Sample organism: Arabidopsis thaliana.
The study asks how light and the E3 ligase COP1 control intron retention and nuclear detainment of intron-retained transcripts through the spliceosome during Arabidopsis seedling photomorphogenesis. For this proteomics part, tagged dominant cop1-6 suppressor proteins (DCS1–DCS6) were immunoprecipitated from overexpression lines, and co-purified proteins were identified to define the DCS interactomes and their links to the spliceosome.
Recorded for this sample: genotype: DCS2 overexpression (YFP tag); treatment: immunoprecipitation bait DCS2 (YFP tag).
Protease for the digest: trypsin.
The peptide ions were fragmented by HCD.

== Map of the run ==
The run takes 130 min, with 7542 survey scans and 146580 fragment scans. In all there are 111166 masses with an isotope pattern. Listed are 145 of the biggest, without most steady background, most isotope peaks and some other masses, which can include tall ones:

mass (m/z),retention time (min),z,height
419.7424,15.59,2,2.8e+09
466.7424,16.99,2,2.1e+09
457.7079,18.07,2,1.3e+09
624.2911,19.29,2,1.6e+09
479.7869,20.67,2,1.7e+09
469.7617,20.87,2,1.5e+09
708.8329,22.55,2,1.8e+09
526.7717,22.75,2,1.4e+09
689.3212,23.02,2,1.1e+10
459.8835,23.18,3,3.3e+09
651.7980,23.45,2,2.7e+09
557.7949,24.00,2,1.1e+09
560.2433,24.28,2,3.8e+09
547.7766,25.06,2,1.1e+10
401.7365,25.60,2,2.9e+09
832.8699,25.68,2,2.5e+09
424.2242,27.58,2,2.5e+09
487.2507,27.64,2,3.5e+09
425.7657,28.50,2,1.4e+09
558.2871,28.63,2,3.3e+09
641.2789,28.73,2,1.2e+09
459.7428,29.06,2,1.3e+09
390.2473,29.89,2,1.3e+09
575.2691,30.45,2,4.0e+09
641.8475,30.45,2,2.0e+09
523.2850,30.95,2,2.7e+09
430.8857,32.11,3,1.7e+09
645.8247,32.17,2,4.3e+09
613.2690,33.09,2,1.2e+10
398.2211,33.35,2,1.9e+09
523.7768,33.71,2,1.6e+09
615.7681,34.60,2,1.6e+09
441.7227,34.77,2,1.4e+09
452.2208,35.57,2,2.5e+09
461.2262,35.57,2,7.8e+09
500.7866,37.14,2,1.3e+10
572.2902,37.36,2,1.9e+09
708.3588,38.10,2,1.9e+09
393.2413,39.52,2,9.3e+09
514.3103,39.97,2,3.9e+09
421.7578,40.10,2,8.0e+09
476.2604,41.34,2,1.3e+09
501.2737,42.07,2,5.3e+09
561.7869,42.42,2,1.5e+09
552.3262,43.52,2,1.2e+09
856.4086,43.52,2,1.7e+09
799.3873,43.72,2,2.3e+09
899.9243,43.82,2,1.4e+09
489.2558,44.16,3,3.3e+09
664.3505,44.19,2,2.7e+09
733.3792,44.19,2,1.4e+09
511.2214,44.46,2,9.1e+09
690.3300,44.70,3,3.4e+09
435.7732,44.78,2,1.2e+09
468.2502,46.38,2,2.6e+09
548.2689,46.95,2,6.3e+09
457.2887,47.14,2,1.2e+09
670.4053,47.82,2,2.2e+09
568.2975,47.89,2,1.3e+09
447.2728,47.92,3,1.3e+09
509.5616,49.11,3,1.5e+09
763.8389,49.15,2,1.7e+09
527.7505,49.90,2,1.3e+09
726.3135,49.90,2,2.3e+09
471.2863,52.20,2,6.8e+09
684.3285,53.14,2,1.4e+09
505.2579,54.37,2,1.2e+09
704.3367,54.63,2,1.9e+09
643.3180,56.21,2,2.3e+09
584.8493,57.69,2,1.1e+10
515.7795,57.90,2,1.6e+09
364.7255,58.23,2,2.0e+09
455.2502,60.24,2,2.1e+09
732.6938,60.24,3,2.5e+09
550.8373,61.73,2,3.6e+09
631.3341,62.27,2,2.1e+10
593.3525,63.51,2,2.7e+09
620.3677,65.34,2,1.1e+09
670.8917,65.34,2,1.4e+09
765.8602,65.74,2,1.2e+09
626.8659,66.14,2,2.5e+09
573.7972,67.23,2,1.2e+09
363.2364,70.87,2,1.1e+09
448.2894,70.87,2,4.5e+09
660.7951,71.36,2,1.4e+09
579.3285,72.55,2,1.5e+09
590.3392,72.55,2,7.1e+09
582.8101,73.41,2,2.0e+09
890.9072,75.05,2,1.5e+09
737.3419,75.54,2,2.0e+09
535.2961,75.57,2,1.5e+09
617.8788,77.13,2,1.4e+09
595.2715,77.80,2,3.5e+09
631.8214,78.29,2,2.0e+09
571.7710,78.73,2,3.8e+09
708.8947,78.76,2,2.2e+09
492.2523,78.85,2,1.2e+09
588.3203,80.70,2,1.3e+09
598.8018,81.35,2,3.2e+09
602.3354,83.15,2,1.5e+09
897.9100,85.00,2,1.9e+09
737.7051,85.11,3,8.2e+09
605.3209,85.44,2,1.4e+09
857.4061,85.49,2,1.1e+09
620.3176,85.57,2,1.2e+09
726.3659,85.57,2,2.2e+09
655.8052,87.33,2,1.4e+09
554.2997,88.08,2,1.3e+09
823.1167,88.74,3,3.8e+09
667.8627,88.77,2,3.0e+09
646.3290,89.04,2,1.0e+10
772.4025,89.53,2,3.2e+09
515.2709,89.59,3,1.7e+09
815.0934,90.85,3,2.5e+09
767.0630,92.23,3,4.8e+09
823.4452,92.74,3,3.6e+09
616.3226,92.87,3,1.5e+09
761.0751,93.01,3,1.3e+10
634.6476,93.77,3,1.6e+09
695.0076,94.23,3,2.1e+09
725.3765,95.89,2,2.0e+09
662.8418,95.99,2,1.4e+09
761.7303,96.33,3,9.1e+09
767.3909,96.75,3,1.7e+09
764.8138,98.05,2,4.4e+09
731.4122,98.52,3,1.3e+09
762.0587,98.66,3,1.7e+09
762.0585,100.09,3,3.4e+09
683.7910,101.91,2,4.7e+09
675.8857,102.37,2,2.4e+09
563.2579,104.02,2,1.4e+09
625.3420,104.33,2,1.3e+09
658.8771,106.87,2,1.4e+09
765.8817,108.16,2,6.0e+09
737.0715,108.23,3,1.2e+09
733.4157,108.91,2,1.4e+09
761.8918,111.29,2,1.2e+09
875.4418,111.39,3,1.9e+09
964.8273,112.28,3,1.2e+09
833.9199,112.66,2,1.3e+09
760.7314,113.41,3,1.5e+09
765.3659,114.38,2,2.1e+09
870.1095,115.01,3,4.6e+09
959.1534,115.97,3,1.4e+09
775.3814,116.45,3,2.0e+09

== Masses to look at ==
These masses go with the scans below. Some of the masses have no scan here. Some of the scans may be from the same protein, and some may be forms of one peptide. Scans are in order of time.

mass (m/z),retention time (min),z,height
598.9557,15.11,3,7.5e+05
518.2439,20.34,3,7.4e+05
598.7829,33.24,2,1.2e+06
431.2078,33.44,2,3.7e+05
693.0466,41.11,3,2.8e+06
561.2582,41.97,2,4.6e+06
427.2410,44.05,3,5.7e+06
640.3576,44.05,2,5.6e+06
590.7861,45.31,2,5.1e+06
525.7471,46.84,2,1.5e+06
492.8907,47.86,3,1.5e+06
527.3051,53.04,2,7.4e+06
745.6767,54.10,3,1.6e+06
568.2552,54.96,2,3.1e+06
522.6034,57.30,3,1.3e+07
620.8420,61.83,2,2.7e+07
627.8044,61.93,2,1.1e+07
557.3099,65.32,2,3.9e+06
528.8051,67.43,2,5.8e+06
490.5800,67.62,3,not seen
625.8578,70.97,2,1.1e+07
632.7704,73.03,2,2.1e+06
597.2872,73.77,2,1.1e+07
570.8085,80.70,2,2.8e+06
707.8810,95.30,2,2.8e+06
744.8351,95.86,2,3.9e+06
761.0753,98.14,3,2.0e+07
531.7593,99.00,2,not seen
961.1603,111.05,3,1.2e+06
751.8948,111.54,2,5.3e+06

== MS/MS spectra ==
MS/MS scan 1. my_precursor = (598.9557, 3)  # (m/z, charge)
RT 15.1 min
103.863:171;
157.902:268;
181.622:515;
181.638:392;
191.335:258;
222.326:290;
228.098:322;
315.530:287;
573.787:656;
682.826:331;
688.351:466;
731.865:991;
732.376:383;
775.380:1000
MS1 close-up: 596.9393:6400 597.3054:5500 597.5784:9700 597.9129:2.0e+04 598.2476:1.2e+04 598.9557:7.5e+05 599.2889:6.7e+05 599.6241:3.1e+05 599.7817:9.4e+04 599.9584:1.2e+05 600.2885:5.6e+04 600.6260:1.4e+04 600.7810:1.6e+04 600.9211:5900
Peaks accounted for: 573.79: y10²⁺ | 688.35: y12²⁺ +TQ | 731.87: y13²⁺ +S | 775.38: y14²⁺ +S | 228.10: b3-H2O
Matches:
#1 SSASSTQATTTQRPSER (confidence 0.90)

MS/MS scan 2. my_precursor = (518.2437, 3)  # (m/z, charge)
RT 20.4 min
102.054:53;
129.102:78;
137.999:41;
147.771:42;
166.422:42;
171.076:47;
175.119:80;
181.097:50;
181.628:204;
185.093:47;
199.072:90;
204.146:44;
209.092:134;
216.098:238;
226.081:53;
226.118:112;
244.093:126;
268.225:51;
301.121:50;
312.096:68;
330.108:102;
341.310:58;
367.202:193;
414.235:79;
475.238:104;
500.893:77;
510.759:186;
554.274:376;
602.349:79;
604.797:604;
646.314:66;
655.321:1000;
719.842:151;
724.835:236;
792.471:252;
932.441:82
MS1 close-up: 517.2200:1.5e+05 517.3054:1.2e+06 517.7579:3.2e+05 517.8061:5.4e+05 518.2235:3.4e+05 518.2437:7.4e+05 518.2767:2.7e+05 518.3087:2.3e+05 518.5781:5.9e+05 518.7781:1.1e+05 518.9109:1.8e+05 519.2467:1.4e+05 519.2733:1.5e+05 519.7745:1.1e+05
Peaks accounted for: 175.12: y1 +R | 367.20: y6²⁺ | 475.24: y8²⁺ +TD | 510.76: y9²⁺ +A | 554.27: y10²⁺ +S | 604.80: y11²⁺ +T | 655.32: y12²⁺ +T | 719.84: y13²⁺ +E | 244.09: b2 +NE | 932.44: y8-NH3 | 646.31: y12-H2O²⁺ | 226.08: b2-H2O | 216.10: a2 | 102.05: immonium E
Matches:
#1 NETTSATDRVESSR (confidence 0.99)

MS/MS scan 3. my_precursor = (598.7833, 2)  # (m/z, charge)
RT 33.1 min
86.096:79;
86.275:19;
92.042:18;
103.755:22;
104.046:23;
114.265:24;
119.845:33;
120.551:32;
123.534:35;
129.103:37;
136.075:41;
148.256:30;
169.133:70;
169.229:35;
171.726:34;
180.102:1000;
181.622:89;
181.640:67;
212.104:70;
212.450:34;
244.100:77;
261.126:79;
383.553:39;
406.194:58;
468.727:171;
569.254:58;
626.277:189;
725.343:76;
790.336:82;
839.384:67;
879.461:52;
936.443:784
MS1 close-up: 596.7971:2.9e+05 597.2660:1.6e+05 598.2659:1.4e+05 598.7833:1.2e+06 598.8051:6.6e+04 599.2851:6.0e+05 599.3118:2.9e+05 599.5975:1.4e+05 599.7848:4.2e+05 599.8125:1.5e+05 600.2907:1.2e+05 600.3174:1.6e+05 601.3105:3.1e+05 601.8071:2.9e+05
Peaks accounted for: 406.19: y4 | 569.25: y5 +Y | 626.28: y6 +G | 725.34: y7 +V | 839.38: y8 +N | 936.44: y9 +P | 468.73: y9²⁺ | 261.13: b2 +LM(ox) | 129.10: y1-H2O | 212.10: internal PN | 86.10: immonium L/I | 136.08: immonium Y
Matches:
#1 LM(ox)PNVGYGSDK (confidence 0.99)

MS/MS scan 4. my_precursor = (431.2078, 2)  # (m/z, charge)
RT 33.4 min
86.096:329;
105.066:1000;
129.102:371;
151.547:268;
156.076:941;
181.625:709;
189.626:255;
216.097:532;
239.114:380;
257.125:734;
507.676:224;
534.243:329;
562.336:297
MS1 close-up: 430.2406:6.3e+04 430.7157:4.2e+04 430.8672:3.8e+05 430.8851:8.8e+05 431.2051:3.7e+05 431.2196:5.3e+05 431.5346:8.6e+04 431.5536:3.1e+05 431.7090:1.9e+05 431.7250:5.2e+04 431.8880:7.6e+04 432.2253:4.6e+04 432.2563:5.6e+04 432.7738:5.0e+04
Peaks accounted for: 156.08: y1 +H | 257.13: y2 +T | 216.10: b2 +SQ | 239.11: y2-H2O | 86.10: immonium L/I
Matches:
#1 SQLFETH (confidence 0.90)

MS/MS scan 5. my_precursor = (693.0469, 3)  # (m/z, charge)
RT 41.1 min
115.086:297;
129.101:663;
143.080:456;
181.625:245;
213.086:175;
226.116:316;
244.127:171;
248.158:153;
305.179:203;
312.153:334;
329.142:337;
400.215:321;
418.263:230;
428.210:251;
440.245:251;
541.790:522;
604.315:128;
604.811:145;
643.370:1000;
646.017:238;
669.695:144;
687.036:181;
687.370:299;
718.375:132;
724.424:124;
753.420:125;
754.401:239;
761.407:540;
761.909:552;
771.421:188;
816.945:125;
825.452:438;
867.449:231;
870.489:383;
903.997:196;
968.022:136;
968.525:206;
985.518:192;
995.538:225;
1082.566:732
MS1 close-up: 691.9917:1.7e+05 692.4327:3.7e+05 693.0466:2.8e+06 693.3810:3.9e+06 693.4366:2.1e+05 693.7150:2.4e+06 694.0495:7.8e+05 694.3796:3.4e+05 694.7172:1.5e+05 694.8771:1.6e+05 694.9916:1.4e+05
Peaks accounted for: 248.16: y2 +TK | 305.18: y3 +G | 418.26: y4 +L | 643.37: y6 +PQ | 771.42: y7 +Q | 870.49: y8 +V | 985.52: y9 +D | 1082.57: y10 +P | 541.79: y10²⁺ | 761.41: y14²⁺ | 825.45: y15²⁺ +K | 968.02: y18²⁺ +EGV | 143.08: b2 +AA | 329.14: b4 +EG | 428.21: b5 +V | 867.45: b9 | 995.54: b10 +K | 604.32: b12²⁺ +PD | 129.10: y1-H2O | 753.42: y7-H2O | 754.40: y7-NH3 | 816.95: y15-NH3²⁺ | 115.09: a2 | 244.13: a3 | 400.22: a5 | 687.04: precursor-H2O³⁺ | 687.37: precursor-NH3³⁺ | 213.09: internal PD | 226.12: internal QP | 312.15: internal PVD | 440.25: internal KPVD | 604.81: b12²⁺+i | 761.91: y14²⁺+i | 968.53: y18²⁺+i
Matches:
#1 AAEGVKPVDKPDVQPQLGTK (confidence 0.99)

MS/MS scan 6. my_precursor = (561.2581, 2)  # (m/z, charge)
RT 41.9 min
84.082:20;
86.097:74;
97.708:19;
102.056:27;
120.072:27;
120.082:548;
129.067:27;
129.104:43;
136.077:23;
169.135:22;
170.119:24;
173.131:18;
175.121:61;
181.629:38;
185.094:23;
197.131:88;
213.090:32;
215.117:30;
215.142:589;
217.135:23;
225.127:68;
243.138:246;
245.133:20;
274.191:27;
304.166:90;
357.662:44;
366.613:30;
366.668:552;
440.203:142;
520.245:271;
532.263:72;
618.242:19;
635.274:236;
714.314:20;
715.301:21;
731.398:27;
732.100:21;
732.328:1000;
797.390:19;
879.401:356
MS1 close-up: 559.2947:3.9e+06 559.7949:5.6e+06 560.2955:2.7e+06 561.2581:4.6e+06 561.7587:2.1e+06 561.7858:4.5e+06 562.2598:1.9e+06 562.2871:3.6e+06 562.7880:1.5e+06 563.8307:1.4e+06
Peaks accounted for: 175.12: y1 +R | 304.17: y2 +E | 520.25: y4 +SE | 635.27: y5 +D | 732.33: y6 +P | 366.67: y6²⁺ | 879.40: y7 +F | 440.20: y7²⁺ | 243.14: b2 +EI | 618.24: y5-NH3 | 714.31: y6-H2O | 715.30: y6-NH3 | 357.66: y6-H2O²⁺ | 225.13: b2-H2O | 102.06: a1 | 215.14: a2 | 185.09: internal PD-CO | 213.09: internal PD | 245.13: internal FP | 86.10: immonium L/I | 120.08: immonium F
Matches:
#1 EIFPDSEER (confidence 0.99)

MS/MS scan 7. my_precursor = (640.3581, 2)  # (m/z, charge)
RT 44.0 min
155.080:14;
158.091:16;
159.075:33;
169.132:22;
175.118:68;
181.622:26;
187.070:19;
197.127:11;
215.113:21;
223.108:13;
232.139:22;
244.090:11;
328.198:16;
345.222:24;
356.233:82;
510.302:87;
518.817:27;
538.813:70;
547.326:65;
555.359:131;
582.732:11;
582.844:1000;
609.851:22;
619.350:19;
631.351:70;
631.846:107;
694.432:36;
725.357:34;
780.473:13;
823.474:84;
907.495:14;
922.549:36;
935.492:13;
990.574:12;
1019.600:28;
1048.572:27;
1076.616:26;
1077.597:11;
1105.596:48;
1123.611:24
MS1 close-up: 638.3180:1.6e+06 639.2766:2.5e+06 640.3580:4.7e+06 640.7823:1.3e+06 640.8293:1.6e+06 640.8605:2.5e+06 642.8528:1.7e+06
Peaks accounted for: 175.12: y1 +R | 232.14: y2 +G | 345.22: y3 +L | 555.36: y5 +PI | 356.23: y6²⁺ +R | 518.82: y9²⁺ +PVE | 547.33: y10²⁺ +G | 582.84: y11²⁺ +A | 187.07: b2 +DA | 244.09: b3 +G | 725.36: b7 | 935.49: b9 +PI | 1048.57: b10 +L | 1105.60: b11 +G | 158.09: y1-NH3 | 215.11: y2-NH3 | 328.20: y3-NH3 | 694.43: y6-NH3 | 823.47: y7-NH3 | 922.55: y8-NH3 | 1019.60: y9-NH3 | 510.30: y9-NH3²⁺ | 1076.62: y10-NH3 | 538.81: y10-NH3²⁺ | 159.08: a2 | 907.50: a9 | 1077.60: a11 | 631.35: precursor-H2O²⁺ | 631.85: precursor-NH3²⁺ | 155.08: internal GP | 169.13: internal PV-CO | 197.13: internal PV
Matches:
#1 DAGPVERPILGR (confidence 0.99)

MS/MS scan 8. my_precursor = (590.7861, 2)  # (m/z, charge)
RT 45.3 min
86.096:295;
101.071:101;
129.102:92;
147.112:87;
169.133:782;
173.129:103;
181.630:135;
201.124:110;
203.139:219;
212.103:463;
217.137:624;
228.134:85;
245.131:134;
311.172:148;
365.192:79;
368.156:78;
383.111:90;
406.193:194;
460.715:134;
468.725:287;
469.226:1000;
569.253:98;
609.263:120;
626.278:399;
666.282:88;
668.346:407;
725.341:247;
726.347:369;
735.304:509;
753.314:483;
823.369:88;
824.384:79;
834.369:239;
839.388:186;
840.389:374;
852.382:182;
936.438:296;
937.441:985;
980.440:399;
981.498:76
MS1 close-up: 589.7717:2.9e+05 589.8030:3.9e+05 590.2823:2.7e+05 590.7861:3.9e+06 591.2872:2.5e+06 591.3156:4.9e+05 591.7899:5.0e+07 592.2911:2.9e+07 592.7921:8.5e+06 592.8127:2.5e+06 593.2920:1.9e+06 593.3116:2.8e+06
Relative to scan 3, this peptide measures about 15.99 Da lighter. Recurring here: scan 3's y4, y5, y6, y7, y8, y9 and y9²⁺. Moved by the same mass: scan 3's b2 to 245.13.
Peaks accounted for: 147.11: y1 +K | 406.19: y4 +GSD | 569.25: y5 +Y | 626.28: y6 +G | 725.34: y7 +V | 839.39: y8 +N | 936.44: y9 +P | 468.73: y9²⁺ | 245.13: b2 +LM | 129.10: y1-H2O | 217.14: a2 | 311.17: internal PNV | 86.10: immonium L/I
Matches:
#1 LMPNVGYGSDK (confidence 0.99)

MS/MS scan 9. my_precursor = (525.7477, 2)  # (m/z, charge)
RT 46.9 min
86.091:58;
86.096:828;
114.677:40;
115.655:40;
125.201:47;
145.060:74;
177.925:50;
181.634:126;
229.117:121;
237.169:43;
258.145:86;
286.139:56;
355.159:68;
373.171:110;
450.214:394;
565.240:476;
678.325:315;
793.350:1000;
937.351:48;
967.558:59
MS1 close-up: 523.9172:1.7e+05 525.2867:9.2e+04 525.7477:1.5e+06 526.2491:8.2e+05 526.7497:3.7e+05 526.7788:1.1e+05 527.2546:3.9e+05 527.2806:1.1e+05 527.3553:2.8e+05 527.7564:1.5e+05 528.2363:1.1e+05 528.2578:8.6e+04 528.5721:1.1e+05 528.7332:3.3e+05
Peaks accounted for: 450.21: y4 | 565.24: y5 +D | 678.33: y6 +L | 793.35: y7 +D | 145.06: b2 +SG | 258.15: b3 +I | 373.17: b4 +D | 355.16: b4-H2O | 229.12: internal ID | 286.14: internal GID | 86.10: immonium L/I
Matches:
#1 SGIDLDSGMR (confidence 0.99)

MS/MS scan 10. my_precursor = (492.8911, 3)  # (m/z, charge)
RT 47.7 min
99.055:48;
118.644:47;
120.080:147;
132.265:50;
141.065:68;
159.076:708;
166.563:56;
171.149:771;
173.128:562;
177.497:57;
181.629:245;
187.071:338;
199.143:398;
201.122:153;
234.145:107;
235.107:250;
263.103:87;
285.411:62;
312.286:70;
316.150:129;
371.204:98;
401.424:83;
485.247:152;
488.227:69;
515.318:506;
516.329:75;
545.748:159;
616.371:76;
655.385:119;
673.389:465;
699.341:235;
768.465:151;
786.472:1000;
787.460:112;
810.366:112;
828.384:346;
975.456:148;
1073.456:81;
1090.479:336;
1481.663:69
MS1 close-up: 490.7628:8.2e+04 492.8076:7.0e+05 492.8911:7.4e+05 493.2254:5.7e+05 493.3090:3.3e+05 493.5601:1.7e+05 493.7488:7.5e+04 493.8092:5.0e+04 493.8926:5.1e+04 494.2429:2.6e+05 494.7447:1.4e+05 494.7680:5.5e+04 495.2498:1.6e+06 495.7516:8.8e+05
Peaks accounted for: 234.15: y2 +SK | 371.20: y3 +H | 485.25: y4 +N | 699.34: y6 +DV | 828.38: y7 +E | 975.46: y8 +F | 488.23: y8²⁺ | 1090.48: y9 +D | 545.75: y9²⁺ | 187.07: b2 +DA | 810.37: y7-H2O | 1073.46: y9-NH3 | 159.08: a2 | 316.15: internal SID | 120.08: immonium F
Matches:
#1 DASIDFEDVNHSK (confidence 0.99)

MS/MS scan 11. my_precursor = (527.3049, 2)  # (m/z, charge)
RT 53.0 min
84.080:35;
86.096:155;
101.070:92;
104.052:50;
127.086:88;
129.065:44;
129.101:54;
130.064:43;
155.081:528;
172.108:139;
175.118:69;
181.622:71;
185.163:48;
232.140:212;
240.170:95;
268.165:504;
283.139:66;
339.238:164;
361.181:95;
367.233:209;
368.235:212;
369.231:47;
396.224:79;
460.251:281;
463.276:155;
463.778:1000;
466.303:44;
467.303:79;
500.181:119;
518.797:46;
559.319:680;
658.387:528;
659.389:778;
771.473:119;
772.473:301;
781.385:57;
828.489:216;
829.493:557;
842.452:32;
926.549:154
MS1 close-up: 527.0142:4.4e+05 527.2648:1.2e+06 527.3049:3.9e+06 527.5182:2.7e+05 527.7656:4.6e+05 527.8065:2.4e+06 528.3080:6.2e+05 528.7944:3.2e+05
Peaks accounted for: 175.12: y1 +R | 232.14: y2 +G | 361.18: y3 +E | 460.25: y4 +V | 559.32: y5 +V | 658.39: y6 +V | 771.47: y7 +L | 828.49: y8 +G | 463.28: y9²⁺ +P | 129.07: b2 +GA | 283.14: b4 +PG | 396.22: b5 +L | 101.07: a2 | 268.17: internal PGL | 367.23: internal PGLV | 466.30: internal PGLVV | 86.10: immonium L/I
Matches:
#1 GAPGLVVVEGR (confidence 0.99)

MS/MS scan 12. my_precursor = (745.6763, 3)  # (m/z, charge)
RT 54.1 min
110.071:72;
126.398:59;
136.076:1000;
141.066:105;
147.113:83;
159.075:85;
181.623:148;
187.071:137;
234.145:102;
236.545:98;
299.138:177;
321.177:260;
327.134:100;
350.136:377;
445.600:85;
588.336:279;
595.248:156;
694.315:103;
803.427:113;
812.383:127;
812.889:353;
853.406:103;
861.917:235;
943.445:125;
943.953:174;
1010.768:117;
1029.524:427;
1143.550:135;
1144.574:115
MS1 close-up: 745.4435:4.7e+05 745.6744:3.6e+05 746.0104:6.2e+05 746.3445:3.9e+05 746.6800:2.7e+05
Peaks accounted for: 147.11: y1 +K | 234.15: y2 +S | 321.18: y3 +S | 588.34: y6 +PAV | 803.43: y8 +NT | 1029.52: y10 +PE | 1143.55: y11 +N | 812.38: y15²⁺ | 861.92: y16²⁺ +V | 943.45: y17²⁺ +Y | 187.07: b2 +AD | 350.14: b3 +Y | 853.41: y16-NH3²⁺ | 595.25: b10-NH3²⁺ | 159.08: a2 | 299.14: internal YY-CO | 327.13: internal YY | 110.07: immonium H | 136.08: immonium Y | 943.95: y17²⁺+i
Matches:
#1 ADYYVVDEHNPENTPAVSSK (confidence 0.99)

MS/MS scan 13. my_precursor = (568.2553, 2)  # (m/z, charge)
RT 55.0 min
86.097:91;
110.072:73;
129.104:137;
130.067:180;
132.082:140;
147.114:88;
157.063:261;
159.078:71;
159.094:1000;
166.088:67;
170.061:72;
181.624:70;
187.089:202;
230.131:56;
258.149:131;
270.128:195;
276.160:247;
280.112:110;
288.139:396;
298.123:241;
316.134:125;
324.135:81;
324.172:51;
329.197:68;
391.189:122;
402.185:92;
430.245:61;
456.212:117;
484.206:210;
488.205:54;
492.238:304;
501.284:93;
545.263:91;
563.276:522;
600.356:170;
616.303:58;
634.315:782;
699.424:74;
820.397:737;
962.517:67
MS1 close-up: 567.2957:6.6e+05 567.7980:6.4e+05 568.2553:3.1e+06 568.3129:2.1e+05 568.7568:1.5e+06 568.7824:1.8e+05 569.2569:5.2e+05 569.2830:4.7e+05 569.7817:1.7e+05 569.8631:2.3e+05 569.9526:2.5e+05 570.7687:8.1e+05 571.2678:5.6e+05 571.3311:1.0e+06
Peaks accounted for: 147.11: y1 +K | 276.16: y2 +E | 391.19: y3 +D | 492.24: y4 +T | 563.28: y5 +A | 634.32: y6 +A | 820.40: y7 +W | 316.13: b2 +EW | 129.10: y1-H2O | 258.15: y2-H2O | 545.26: y5-H2O | 616.30: y6-H2O | 402.19: y7-NH3²⁺ | 298.12: b2-H2O | 484.21: b3-H2O | 288.14: a2 | 159.09: immonium W
Matches:
#1 EWWAATDEK (confidence 0.99)

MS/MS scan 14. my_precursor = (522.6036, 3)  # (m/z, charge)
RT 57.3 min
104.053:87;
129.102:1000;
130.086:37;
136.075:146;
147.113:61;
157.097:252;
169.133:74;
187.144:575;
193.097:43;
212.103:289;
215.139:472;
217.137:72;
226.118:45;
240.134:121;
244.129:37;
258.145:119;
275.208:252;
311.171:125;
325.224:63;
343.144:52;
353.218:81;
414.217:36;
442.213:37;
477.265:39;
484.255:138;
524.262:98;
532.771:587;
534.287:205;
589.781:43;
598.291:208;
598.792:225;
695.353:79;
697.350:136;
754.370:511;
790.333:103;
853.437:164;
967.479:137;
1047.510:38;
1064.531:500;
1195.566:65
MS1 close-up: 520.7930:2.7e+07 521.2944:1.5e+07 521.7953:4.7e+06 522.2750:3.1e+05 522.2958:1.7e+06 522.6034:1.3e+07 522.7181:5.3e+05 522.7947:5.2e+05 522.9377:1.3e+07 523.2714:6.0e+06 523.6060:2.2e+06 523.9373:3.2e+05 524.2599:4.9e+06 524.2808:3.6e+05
Peaks accounted for: 147.11: y1 +K | 275.21: y2 +K | 477.27: y4 +SD | 534.29: y5 +G | 697.35: y6 +Y | 754.37: y7 +G | 853.44: y8 +V | 967.48: y9 +N | 1064.53: y10 +P | 532.77: y10²⁺ | 1195.57: y11 +M | 598.29: y11²⁺ | 157.10: b2 +GV | 258.15: b3 +T | 130.09: y1-NH3 | 1047.51: y10-NH3 | 524.26: y10-NH3²⁺ | 589.78: y11-NH3²⁺ | 240.13: b3-H2O | 353.22: b4-H2O | 695.35: b7-H2O | 129.10: a2 | 187.14: internal TL-CO | 212.10: internal PN | 215.14: internal TL | 244.13: internal DK | 311.17: internal PNV | 343.14: internal MPN | 442.21: internal MPNV | 104.05: immonium M | 136.08: immonium Y | 598.79: y11²⁺+i
Matches:
#1 GVTLMPNVGYGSDKK (confidence 0.99)

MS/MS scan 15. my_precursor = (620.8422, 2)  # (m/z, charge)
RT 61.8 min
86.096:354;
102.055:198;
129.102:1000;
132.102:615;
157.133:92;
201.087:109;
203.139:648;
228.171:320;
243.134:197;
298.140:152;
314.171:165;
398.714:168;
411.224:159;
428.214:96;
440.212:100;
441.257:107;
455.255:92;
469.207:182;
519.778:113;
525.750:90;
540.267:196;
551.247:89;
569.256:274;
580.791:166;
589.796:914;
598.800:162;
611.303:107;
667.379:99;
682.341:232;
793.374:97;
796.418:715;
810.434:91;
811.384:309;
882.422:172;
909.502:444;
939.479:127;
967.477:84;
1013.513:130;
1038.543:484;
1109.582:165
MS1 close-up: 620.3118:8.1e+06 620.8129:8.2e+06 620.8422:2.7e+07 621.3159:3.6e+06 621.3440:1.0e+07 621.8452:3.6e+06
Peaks accounted for: 132.10: y1 +L | 203.14: y2 +A | 1013.51: y10 | 228.17: b2 +VK | 667.38: b7 | 796.42: b8 +E | 398.71: b8²⁺ | 909.50: b9 +L | 455.26: b9²⁺ | 1038.54: b10 +E | 519.78: b10²⁺ | 1109.58: b11 +A | 314.17: y3-H2O | 201.09: internal AE | 243.13: internal EL | 298.14: internal PAE | 411.22: internal PAEL | 440.21: internal PSSPA | 540.27: internal PAELE | 569.26: internal PSSPAE | 611.30: internal PAELEA | 86.10: immonium L/I | 102.06: immonium E
Matches:
#1 VKPSSPAELEAL (confidence 0.99)

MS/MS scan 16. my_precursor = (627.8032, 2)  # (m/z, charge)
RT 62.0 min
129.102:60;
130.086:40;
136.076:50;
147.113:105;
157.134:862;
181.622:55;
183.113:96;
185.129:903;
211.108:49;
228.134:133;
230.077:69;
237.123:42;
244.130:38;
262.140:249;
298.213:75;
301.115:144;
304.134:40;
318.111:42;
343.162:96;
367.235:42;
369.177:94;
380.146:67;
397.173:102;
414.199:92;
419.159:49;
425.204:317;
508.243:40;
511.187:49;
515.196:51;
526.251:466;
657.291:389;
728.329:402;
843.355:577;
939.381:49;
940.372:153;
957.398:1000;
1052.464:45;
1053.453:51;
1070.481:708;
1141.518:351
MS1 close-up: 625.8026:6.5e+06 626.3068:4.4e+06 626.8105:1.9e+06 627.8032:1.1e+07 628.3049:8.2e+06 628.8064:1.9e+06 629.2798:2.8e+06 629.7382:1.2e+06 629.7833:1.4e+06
Peaks accounted for: 147.11: y1 +K | 262.14: y2 +D | 425.20: y3 +Y | 526.25: y4 +T | 657.29: y5 +M | 728.33: y6 +A | 843.36: y7 +D | 957.40: y8 +N | 1070.48: y9 +L | 1141.52: y10 +A | 185.13: b2 +LA | 298.21: b3 +L | 129.10: y1-H2O | 130.09: y1-NH3 | 244.13: y2-H2O | 508.24: y4-H2O | 939.38: y8-H2O | 940.37: y8-NH3 | 1052.46: y9-H2O | 1053.45: y9-NH3 | 157.13: a2 | 228.13: internal LN | 230.08: internal ND | 301.12: internal NDA | 304.13: internal AMT | 318.11: internal DAM | 343.16: internal LND | 380.15: internal TYD | 414.20: internal ALND | 419.16: internal DAMT | 511.19: internal MTYD | 136.08: immonium Y
Matches:
#1 LALNDAMTYDK (confidence 0.99)

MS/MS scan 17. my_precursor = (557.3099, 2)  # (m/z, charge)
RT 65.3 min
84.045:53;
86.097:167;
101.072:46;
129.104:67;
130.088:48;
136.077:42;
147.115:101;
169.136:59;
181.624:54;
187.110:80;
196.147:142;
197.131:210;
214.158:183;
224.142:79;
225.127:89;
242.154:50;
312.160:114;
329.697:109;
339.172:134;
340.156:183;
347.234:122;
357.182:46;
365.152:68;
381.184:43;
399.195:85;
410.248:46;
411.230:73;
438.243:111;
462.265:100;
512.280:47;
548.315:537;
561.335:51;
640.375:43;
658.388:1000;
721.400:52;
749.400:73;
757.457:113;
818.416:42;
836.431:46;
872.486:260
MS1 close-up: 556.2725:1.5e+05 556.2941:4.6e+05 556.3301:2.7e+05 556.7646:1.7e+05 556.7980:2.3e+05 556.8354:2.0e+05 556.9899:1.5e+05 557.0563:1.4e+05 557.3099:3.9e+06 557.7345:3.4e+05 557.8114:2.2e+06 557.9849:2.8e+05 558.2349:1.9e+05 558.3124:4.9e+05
Peaks accounted for: 147.12: y1 +K | 347.23: y3 +SL | 462.27: y4 +D | 561.34: y5 +V | 658.39: y6 +P | 329.70: y6²⁺ | 757.46: y7 +V | 872.49: y8 +D | 242.15: b2 +QL | 357.18: b3 +D | 129.10: y1-H2O | 130.09: y1-NH3 | 640.38: y6-H2O | 224.14: b2-H2O | 225.13: b2-NH3 | 339.17: b3-H2O | 340.16: b3-NH3 | 438.24: b4-H2O | 749.40: b7-H2O | 836.43: b8-H2O | 101.07: a1 | 214.16: a2 | 548.32: precursor-H2O²⁺ | 169.14: internal VP-CO | 197.13: internal VP | 312.16: internal DVP | 399.20: internal PVDS | 411.23: internal DVPV | 512.28: internal PVDSL | 84.05: immonium Q-NH3 | 86.10: immonium L/I
Matches:
#1 QLDVPVDSLK (confidence 0.99)

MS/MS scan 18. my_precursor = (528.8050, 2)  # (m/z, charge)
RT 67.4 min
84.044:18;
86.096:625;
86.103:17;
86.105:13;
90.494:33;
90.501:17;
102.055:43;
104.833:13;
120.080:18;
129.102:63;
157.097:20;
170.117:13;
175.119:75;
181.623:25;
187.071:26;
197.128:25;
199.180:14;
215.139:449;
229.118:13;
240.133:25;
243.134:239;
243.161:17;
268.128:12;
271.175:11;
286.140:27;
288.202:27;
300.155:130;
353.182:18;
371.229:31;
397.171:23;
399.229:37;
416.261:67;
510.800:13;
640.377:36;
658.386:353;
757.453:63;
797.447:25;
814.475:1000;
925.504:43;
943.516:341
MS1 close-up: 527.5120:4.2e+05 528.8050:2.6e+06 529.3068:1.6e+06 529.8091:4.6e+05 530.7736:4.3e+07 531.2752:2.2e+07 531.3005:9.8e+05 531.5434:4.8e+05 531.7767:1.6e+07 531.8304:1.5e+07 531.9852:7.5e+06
Peaks accounted for: 175.12: y1 +R | 288.20: y2 +L | 416.26: y3 +Q | 658.39: y5 +EL | 757.45: y6 +V | 814.48: y7 +G | 943.52: y8 +E | 243.13: b2 +IE | 300.16: b3 +G | 271.18: y2-NH3 | 640.38: y5-H2O | 797.45: y7-NH3 | 925.50: y8-H2O | 215.14: a2 | 129.10: internal GV-CO | 157.10: internal GV | 187.07: internal EG | 229.12: internal VE | 268.13: internal EGV-H2O | 286.14: internal EGV | 84.04: immonium E-H2O | 86.10: immonium L/I | 102.06: immonium E
Matches:
#1 IEGVELQLR (confidence 0.99)

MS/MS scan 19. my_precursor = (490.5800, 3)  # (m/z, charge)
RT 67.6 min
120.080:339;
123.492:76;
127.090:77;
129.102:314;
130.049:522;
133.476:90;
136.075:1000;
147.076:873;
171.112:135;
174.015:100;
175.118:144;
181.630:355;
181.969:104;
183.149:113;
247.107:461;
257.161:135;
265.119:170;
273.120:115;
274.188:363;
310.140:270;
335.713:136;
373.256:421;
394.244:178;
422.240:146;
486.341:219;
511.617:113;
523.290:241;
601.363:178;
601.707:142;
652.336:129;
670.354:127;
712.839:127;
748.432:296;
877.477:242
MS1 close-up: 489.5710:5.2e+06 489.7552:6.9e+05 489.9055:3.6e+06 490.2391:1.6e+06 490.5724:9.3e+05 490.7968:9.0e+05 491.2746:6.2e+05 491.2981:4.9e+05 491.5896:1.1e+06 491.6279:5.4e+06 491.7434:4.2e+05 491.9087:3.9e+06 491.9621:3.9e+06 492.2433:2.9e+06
Peaks accounted for: 175.12: y1 +R | 274.19: y2 +V | 373.26: y3 +V | 486.34: y4 +L | 601.36: y5 +D | 748.43: y6 +F | 877.48: y7 +E | 257.16: y2-NH3 | 523.29: y9-NH3²⁺ | 265.12: a2 | 120.08: immonium F | 136.08: immonium Y
Matches:
#1 EYDGKEFDLVVR (confidence 0.99)

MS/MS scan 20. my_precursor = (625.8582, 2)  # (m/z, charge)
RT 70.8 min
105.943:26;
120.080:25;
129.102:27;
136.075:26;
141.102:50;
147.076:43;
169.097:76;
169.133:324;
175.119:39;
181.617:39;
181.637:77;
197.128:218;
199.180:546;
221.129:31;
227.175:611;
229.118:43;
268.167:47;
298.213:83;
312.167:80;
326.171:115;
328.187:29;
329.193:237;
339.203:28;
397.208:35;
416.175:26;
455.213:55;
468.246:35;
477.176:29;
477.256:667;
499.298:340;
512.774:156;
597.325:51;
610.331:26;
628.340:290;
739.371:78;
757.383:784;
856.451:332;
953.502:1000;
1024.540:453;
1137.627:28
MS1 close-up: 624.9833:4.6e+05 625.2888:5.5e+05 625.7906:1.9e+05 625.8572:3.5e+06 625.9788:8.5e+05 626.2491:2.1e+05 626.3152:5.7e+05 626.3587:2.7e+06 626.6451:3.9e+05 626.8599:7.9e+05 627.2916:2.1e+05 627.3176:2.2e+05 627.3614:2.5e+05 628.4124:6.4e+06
Peaks accounted for: 175.12: y1 +R | 329.19: y3 +PG | 499.30: y5 +GL | 628.34: y6 +E | 757.38: y7 +E | 856.45: y8 +V | 953.50: y9 +P | 477.26: y9²⁺ | 1024.54: y10 +A | 512.77: y10²⁺ | 1137.63: y11 +L | 227.18: b2 +LL | 298.21: b3 +A | 312.17: y3-NH3 | 610.33: y6-H2O | 739.37: y7-H2O | 468.25: y9-H2O²⁺ | 199.18: a2 | 141.10: internal AP-CO | 169.10: internal AP | 169.13: internal PV-CO | 197.13: internal PV | 229.12: internal VE | 268.17: internal APV | 326.17: internal PVE | 397.21: internal APVE | 455.21: internal PVEE
Matches:
#1 LLAPVEEGLPGR (confidence 0.99)

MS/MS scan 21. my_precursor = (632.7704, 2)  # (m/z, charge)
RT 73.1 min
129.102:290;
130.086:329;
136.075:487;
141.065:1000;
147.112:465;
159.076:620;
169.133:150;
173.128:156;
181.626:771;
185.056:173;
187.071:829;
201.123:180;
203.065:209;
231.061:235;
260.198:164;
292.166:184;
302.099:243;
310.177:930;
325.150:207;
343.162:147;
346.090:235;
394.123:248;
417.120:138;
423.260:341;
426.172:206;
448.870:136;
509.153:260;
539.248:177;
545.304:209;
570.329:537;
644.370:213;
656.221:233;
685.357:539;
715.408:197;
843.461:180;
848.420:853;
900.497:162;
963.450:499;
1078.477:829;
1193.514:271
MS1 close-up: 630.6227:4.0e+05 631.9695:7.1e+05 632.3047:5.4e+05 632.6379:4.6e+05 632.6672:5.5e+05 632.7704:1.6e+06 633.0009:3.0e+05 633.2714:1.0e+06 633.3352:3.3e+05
Peaks accounted for: 147.11: y1 +K | 310.18: y2 +Y | 423.26: y3 +L | 570.33: y4 +F | 685.36: y5 +D | 848.42: y6 +Y | 963.45: y7 +D | 1078.48: y8 +D | 1193.51: y9 +D | 187.07: b2 +AD | 302.10: b3 +D | 417.12: b4 +D | 129.10: y1-H2O | 130.09: y1-NH3 | 292.17: y2-H2O | 159.08: a2 | 203.07: internal DD-CO | 231.06: internal DD | 346.09: internal DDD | 394.12: internal DDY | 509.15: internal DDDY | 539.25: internal YDFL | 136.08: immonium Y
Matches:
#1 ADDDYDFLYK (confidence 0.99)

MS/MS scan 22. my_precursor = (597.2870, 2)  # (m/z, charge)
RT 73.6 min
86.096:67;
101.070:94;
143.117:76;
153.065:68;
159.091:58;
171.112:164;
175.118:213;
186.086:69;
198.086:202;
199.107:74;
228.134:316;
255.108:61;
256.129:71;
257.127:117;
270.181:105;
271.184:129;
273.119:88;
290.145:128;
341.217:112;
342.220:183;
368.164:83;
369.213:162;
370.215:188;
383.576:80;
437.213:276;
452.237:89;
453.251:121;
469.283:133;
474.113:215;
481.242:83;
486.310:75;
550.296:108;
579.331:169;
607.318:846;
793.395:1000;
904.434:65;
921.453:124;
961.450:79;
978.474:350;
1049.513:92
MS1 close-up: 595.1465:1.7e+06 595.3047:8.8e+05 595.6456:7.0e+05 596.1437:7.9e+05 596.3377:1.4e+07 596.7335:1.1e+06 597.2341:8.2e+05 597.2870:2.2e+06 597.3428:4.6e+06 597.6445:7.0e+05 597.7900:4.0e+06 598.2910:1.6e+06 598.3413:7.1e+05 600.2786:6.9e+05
Peaks accounted for: 175.12: y1 +R | 290.15: y2 +D | 437.21: y3 +F | 550.30: y4 +L | 607.32: y5 +G | 793.40: y6 +W | 921.45: y7 +Q | 978.47: y8 +G | 1049.51: y9 +A | 273.12: b4 | 904.43: b9 | 961.45: y8-NH3 | 198.09: b3-H2O | 255.11: b4-H2O | 143.12: internal GL-CO | 171.11: internal GL | 186.09: internal GQ | 86.10: immonium L/I | 101.07: immonium Q | 159.09: immonium W
Matches:
#1 GSAGQWGLFDR (confidence 0.99)

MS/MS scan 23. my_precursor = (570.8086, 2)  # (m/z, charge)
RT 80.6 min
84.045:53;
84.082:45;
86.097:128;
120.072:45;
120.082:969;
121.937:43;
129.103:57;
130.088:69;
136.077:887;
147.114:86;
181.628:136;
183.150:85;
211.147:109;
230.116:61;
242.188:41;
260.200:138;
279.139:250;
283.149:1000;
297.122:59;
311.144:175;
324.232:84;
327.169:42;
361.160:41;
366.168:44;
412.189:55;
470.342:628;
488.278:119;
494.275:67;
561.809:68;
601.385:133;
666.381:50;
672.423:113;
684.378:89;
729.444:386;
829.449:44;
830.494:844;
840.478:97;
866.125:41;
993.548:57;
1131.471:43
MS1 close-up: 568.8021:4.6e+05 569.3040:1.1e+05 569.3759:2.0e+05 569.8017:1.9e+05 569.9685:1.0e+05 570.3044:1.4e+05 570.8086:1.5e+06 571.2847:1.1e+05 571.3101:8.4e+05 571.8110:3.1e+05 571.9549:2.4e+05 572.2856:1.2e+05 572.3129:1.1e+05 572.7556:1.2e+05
Peaks accounted for: 147.11: y1 +K | 260.20: y2 +L | 470.34: y4 +PI | 601.39: y5 +M | 672.42: y6 +A | 729.44: y7 +G | 830.49: y8 +T | 993.55: y9 +Y | 311.14: b2 +FY | 412.19: b3 +T | 129.10: y1-H2O | 130.09: y1-NH3 | 242.19: y2-H2O | 488.28: y9-H2O²⁺ | 283.15: a2 | 561.81: precursor-H2O²⁺ | 183.15: internal PI-CO | 211.15: internal PI | 230.12: internal TGA | 324.23: internal PIL | 361.16: internal TGAM | 84.08: immonium K-NH3 | 86.10: immonium L/I | 120.08: immonium F | 136.08: immonium Y
Matches:
#1 FYTGAMPILK (confidence 0.99)

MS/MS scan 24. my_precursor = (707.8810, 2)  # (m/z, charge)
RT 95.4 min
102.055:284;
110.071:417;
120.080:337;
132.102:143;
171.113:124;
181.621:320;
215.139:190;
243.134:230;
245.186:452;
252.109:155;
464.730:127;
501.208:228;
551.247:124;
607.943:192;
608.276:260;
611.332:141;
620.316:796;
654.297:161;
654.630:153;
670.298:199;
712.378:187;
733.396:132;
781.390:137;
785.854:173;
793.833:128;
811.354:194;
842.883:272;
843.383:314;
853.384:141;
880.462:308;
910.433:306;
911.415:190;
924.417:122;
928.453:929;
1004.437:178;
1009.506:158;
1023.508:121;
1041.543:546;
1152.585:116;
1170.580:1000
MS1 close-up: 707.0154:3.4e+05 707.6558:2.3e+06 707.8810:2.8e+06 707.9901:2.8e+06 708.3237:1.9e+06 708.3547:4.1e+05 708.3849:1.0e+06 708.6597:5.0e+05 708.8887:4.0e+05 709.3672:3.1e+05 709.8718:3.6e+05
Peaks accounted for: 132.10: y1 +L | 245.19: y2 +L | 611.33: b5 | 712.38: b6 +T | 928.45: b8 +SE | 464.73: b8²⁺ | 1041.54: b9 +L | 1170.58: b10 +E | 215.14: internal EL-CO | 243.13: internal EL | 252.11: internal HN | 102.06: immonium E | 110.07: immonium H | 120.08: immonium F
Matches:
#1 FIVHNTSELELL (confidence 0.99)

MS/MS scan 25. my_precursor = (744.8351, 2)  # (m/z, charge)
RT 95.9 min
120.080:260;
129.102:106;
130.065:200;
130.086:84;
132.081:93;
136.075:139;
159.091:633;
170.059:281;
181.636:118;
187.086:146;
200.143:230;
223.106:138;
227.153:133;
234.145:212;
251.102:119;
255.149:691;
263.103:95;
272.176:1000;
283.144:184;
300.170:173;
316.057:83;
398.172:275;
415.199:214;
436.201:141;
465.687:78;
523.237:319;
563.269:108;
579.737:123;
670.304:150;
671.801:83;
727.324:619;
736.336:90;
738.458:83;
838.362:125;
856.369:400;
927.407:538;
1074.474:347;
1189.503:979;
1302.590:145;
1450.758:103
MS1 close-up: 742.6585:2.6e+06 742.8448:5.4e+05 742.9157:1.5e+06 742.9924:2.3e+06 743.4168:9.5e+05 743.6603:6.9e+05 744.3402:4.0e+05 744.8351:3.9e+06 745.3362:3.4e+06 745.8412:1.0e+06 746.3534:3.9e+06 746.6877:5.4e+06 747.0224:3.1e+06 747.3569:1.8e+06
Peaks accounted for: 234.15: y2 +SK | 436.20: y4 +SD | 523.24: y5 +S | 670.30: y6 +F | 727.32: y7 +G | 856.37: y8 +E | 927.41: y9 +A | 1074.47: y10 +F | 1189.50: y11 +D | 1302.59: y12 +L | 300.17: b2 +WL | 415.20: b3 +D | 129.10: y1-H2O | 130.09: y1-NH3 | 838.36: y8-H2O | 272.18: a2 | 263.10: internal DF | 120.08: immonium F | 159.09: immonium W
Matches:
#1 WLDFAEGFSSDSK (confidence 0.99)

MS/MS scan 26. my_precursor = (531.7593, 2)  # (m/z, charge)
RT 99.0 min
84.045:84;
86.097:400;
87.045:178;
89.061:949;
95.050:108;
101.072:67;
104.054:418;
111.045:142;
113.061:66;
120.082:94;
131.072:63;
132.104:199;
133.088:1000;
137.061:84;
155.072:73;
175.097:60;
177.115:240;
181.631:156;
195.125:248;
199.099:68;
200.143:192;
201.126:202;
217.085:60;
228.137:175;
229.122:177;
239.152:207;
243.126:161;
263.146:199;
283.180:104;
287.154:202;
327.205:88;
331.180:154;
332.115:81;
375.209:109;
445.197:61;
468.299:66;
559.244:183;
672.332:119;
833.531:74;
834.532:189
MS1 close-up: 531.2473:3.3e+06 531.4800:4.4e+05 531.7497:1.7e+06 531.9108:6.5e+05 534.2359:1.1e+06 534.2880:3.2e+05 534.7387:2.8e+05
Peaks accounted for: 132.10: y1 +L | 263.15: y2 +M | 228.14: b2 +NL | 559.24: b5 +DTD | 672.33: b6 +L | 200.14: a2 | 332.12: internal DTD | 445.20: internal LDTD | 84.05: immonium Q-NH3 | 86.10: immonium L/I | 101.07: immonium Q | 104.05: immonium M
Matches:
#1 NLDTDLQML (confidence 0.80)
#2 none of these (confidence 0.20)

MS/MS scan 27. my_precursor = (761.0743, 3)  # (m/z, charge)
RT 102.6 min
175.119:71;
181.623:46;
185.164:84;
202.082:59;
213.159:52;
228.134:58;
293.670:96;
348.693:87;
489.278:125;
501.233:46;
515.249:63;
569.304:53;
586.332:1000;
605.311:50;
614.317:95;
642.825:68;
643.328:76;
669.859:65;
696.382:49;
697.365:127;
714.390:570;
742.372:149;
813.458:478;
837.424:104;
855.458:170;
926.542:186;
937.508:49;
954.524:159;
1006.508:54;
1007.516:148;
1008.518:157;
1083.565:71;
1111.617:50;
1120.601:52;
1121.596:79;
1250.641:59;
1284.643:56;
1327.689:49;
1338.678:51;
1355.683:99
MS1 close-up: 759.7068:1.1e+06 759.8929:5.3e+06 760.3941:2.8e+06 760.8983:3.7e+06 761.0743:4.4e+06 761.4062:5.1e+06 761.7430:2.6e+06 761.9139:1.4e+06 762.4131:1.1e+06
Peaks accounted for: nothing assigned
Matches: no peptide assigned

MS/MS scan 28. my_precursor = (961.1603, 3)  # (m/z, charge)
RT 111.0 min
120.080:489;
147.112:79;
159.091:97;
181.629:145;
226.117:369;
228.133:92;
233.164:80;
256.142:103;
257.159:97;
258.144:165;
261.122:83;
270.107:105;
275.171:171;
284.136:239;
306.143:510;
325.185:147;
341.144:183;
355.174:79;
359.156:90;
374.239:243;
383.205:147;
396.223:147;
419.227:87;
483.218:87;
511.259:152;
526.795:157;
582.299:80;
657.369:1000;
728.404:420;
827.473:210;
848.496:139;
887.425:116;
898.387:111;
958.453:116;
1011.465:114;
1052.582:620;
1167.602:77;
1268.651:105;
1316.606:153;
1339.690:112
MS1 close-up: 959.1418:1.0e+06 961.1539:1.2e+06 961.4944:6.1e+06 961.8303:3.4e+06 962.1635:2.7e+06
Peaks accounted for: 147.11: y1 +K | 275.17: y2 +Q | 374.24: y3 +V | 657.37: y5 +PW | 728.40: y6 +A | 827.47: y7 +V | 1052.58: y9 +PQ | 526.80: y9²⁺ | 1167.60: y10 +D | 1268.65: y11 +T | 1339.69: y12 +A | 306.14: b3 +SAF | 419.23: b4 +L | 887.43: b9 | 958.45: b10 +A | 1316.61: b13 +TEQ | 257.16: y2-H2O | 258.14: y2-NH3 | 226.12: internal PQ | 228.13: internal QV | 256.14: internal PW-CO | 270.11: internal GPD | 284.14: internal PW | 325.19: internal PQV | 341.14: internal PDQ | 355.17: internal APW | 359.16: internal TEQ | 383.21: internal PWV | 396.22: internal PQVA | 483.22: internal PDQAA | 120.08: immonium F | 159.09: immonium W
Matches:
#1 SAFLGPDQAATEQLLATDPQVAPWVQK (confidence 0.99)

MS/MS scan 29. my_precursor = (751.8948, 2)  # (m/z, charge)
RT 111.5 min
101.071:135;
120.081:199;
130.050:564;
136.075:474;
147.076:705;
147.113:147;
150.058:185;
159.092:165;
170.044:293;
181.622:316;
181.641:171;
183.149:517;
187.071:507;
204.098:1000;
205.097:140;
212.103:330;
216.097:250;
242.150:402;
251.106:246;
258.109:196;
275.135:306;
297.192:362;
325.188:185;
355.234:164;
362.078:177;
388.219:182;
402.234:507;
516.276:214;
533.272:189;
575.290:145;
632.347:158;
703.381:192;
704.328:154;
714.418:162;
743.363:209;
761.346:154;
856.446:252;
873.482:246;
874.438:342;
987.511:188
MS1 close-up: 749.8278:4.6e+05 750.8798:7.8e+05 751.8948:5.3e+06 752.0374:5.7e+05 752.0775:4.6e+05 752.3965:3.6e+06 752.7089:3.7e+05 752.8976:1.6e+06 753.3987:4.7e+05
Peaks accounted for: 147.08: y1 +Q | 204.10: y2 +G | 275.14: y3 +A | 388.22: y4 +L | 516.28: y5 +Q | 212.10: b3 +GGP | 325.19: b4 +I | 575.29: b6 +SY | 761.35: b8 +AD | 874.44: b9 +I | 987.51: b10 +I | 130.05: y1-NH3 | 187.07: y2-NH3 | 258.11: y3-NH3 | 297.19: a4 | 242.15: internal IQ | 355.23: internal IIQ | 101.07: immonium Q | 136.08: immonium Y
Matches:
#1 GGPISYADIIQLAGQ (confidence 0.99)

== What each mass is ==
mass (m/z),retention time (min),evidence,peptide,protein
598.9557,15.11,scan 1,SSASSTQATTTQRPSER,Mitogen-activated protein kinase (A0A7G2F3G2)
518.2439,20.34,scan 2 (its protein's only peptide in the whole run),NETTSATDRVESSR,VPT1 (rests on one peptide)
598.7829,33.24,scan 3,LM(ox)PNVGYGSDK,RPL32B (or a close relative)
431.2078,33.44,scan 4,SQLFETH,VPS51
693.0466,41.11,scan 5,AAEGVKPVDKPDVQPQLGTK,"Nucleic acid-binding, OB-fold-like protein (Q93VB0)"
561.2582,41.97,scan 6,EIFPDSEER,VPS51
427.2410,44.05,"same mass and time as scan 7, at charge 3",DAGPVERPILGR,YchF1
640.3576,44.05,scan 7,DAGPVERPILGR,YchF1
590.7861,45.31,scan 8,LMPNVGYGSDK,RPL32B (or a close relative)
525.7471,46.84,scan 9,SGIDLDSGMR,CSN4
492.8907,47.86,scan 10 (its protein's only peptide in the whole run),DASIDFEDVNHSK,CYTB5-C (rests on one peptide)
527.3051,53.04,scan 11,GAPGLVVVEGR,NSP5
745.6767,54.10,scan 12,ADYYVVDEHNPENTPAVSSK,At1g21900
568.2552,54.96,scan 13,EWWAATDEK,At1g01170 (Q2HIQ2)
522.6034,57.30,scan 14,GVTLMPNVGYGSDKK,RPL32B (or a close relative)
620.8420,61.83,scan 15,VKPSSPAELEAL,GDH3
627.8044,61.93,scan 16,LALNDAMTYDK,TL29
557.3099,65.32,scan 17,QLDVPVDSLK,VPS51
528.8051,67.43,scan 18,IEGVELQLR,At1g21900
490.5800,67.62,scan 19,EYDGKEFDLVVR,Mitogen-activated protein kinase (A0A7G2F3G2)
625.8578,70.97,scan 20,LLAPVEEGLPGR,NSP5
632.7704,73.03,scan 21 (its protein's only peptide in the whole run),ADDDYDFLYK,RABA1G (rests on one peptide)
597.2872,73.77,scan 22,GSAGQWGLFDR,TL29
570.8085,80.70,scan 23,FYTGAMPILK,VPS51
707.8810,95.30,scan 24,FIVHNTSELELL,RPL32B
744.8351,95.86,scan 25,WLDFAEGFSSDSK,"Nucleic acid-binding, OB-fold-like protein (Q93VB0)"
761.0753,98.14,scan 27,unassigned,-
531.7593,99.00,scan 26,NLDTDLQML (uncertain),"VPS51, if the peptide is right"
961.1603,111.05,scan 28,SAFLGPDQAATEQLLATDPQVAPWVQK,TL29
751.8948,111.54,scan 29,GGPISYADIIQLAGQ,TL29

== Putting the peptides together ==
- Scans 1 and 19: 2 peptides of Mitogen-activated protein kinase (AT9943_LOCUS17673, A0A7G2F3G2). These scans cover residues 364-375 and 695-711 of its 716 residues.
- Scans 3, 8, 14 and 24: 3 peptides of Large ribosomal subunit protein eL32y (RPL32B, Q9FHG2). These scans cover residues 49-63 and 75-86 of its 133 residues. 2 of the peptides could also come from a close relative.
- Scans 4, 6, 17 and 23: 4 peptides of Vacuolar protein sorting-associated protein 51 homolog (VPS51, Q0WQ75). These scans cover residues 182-191, 239-248, 309-317 and 655-661 of its 780 residues. Scan 26 may belong here too.
- Scans 5 and 25: 2 peptides of Nucleic acid-binding, OB-fold-like protein (At2g40660, Q93VB0). These scans cover residues 58-70 and 172-191 of its 389 residues.
- Scans 11 and 20: 2 peptides of Thiohydroximate-O-sulfate sulfur/sulfate-lyase (nitrile-forming) NSP5 (NSP5, Q93XW5). These scans cover residues 112-123 and 174-184 of its 326 residues.
- Scans 12 and 18: 2 peptides of Transmembrane emp24 domain-containing protein p24delta5 (At1g21900, Q8RWM6). These scans cover residues 53-72 and 142-150 of its 216 residues.
- Scans 16, 22, 28 and 29: 4 peptides of Thylakoid lumenal 29 kDa protein, chloroplastic (TL29, P82281). These scans cover residues 119-129, 174-188, 218-228 and 273-299 of its 349 residues.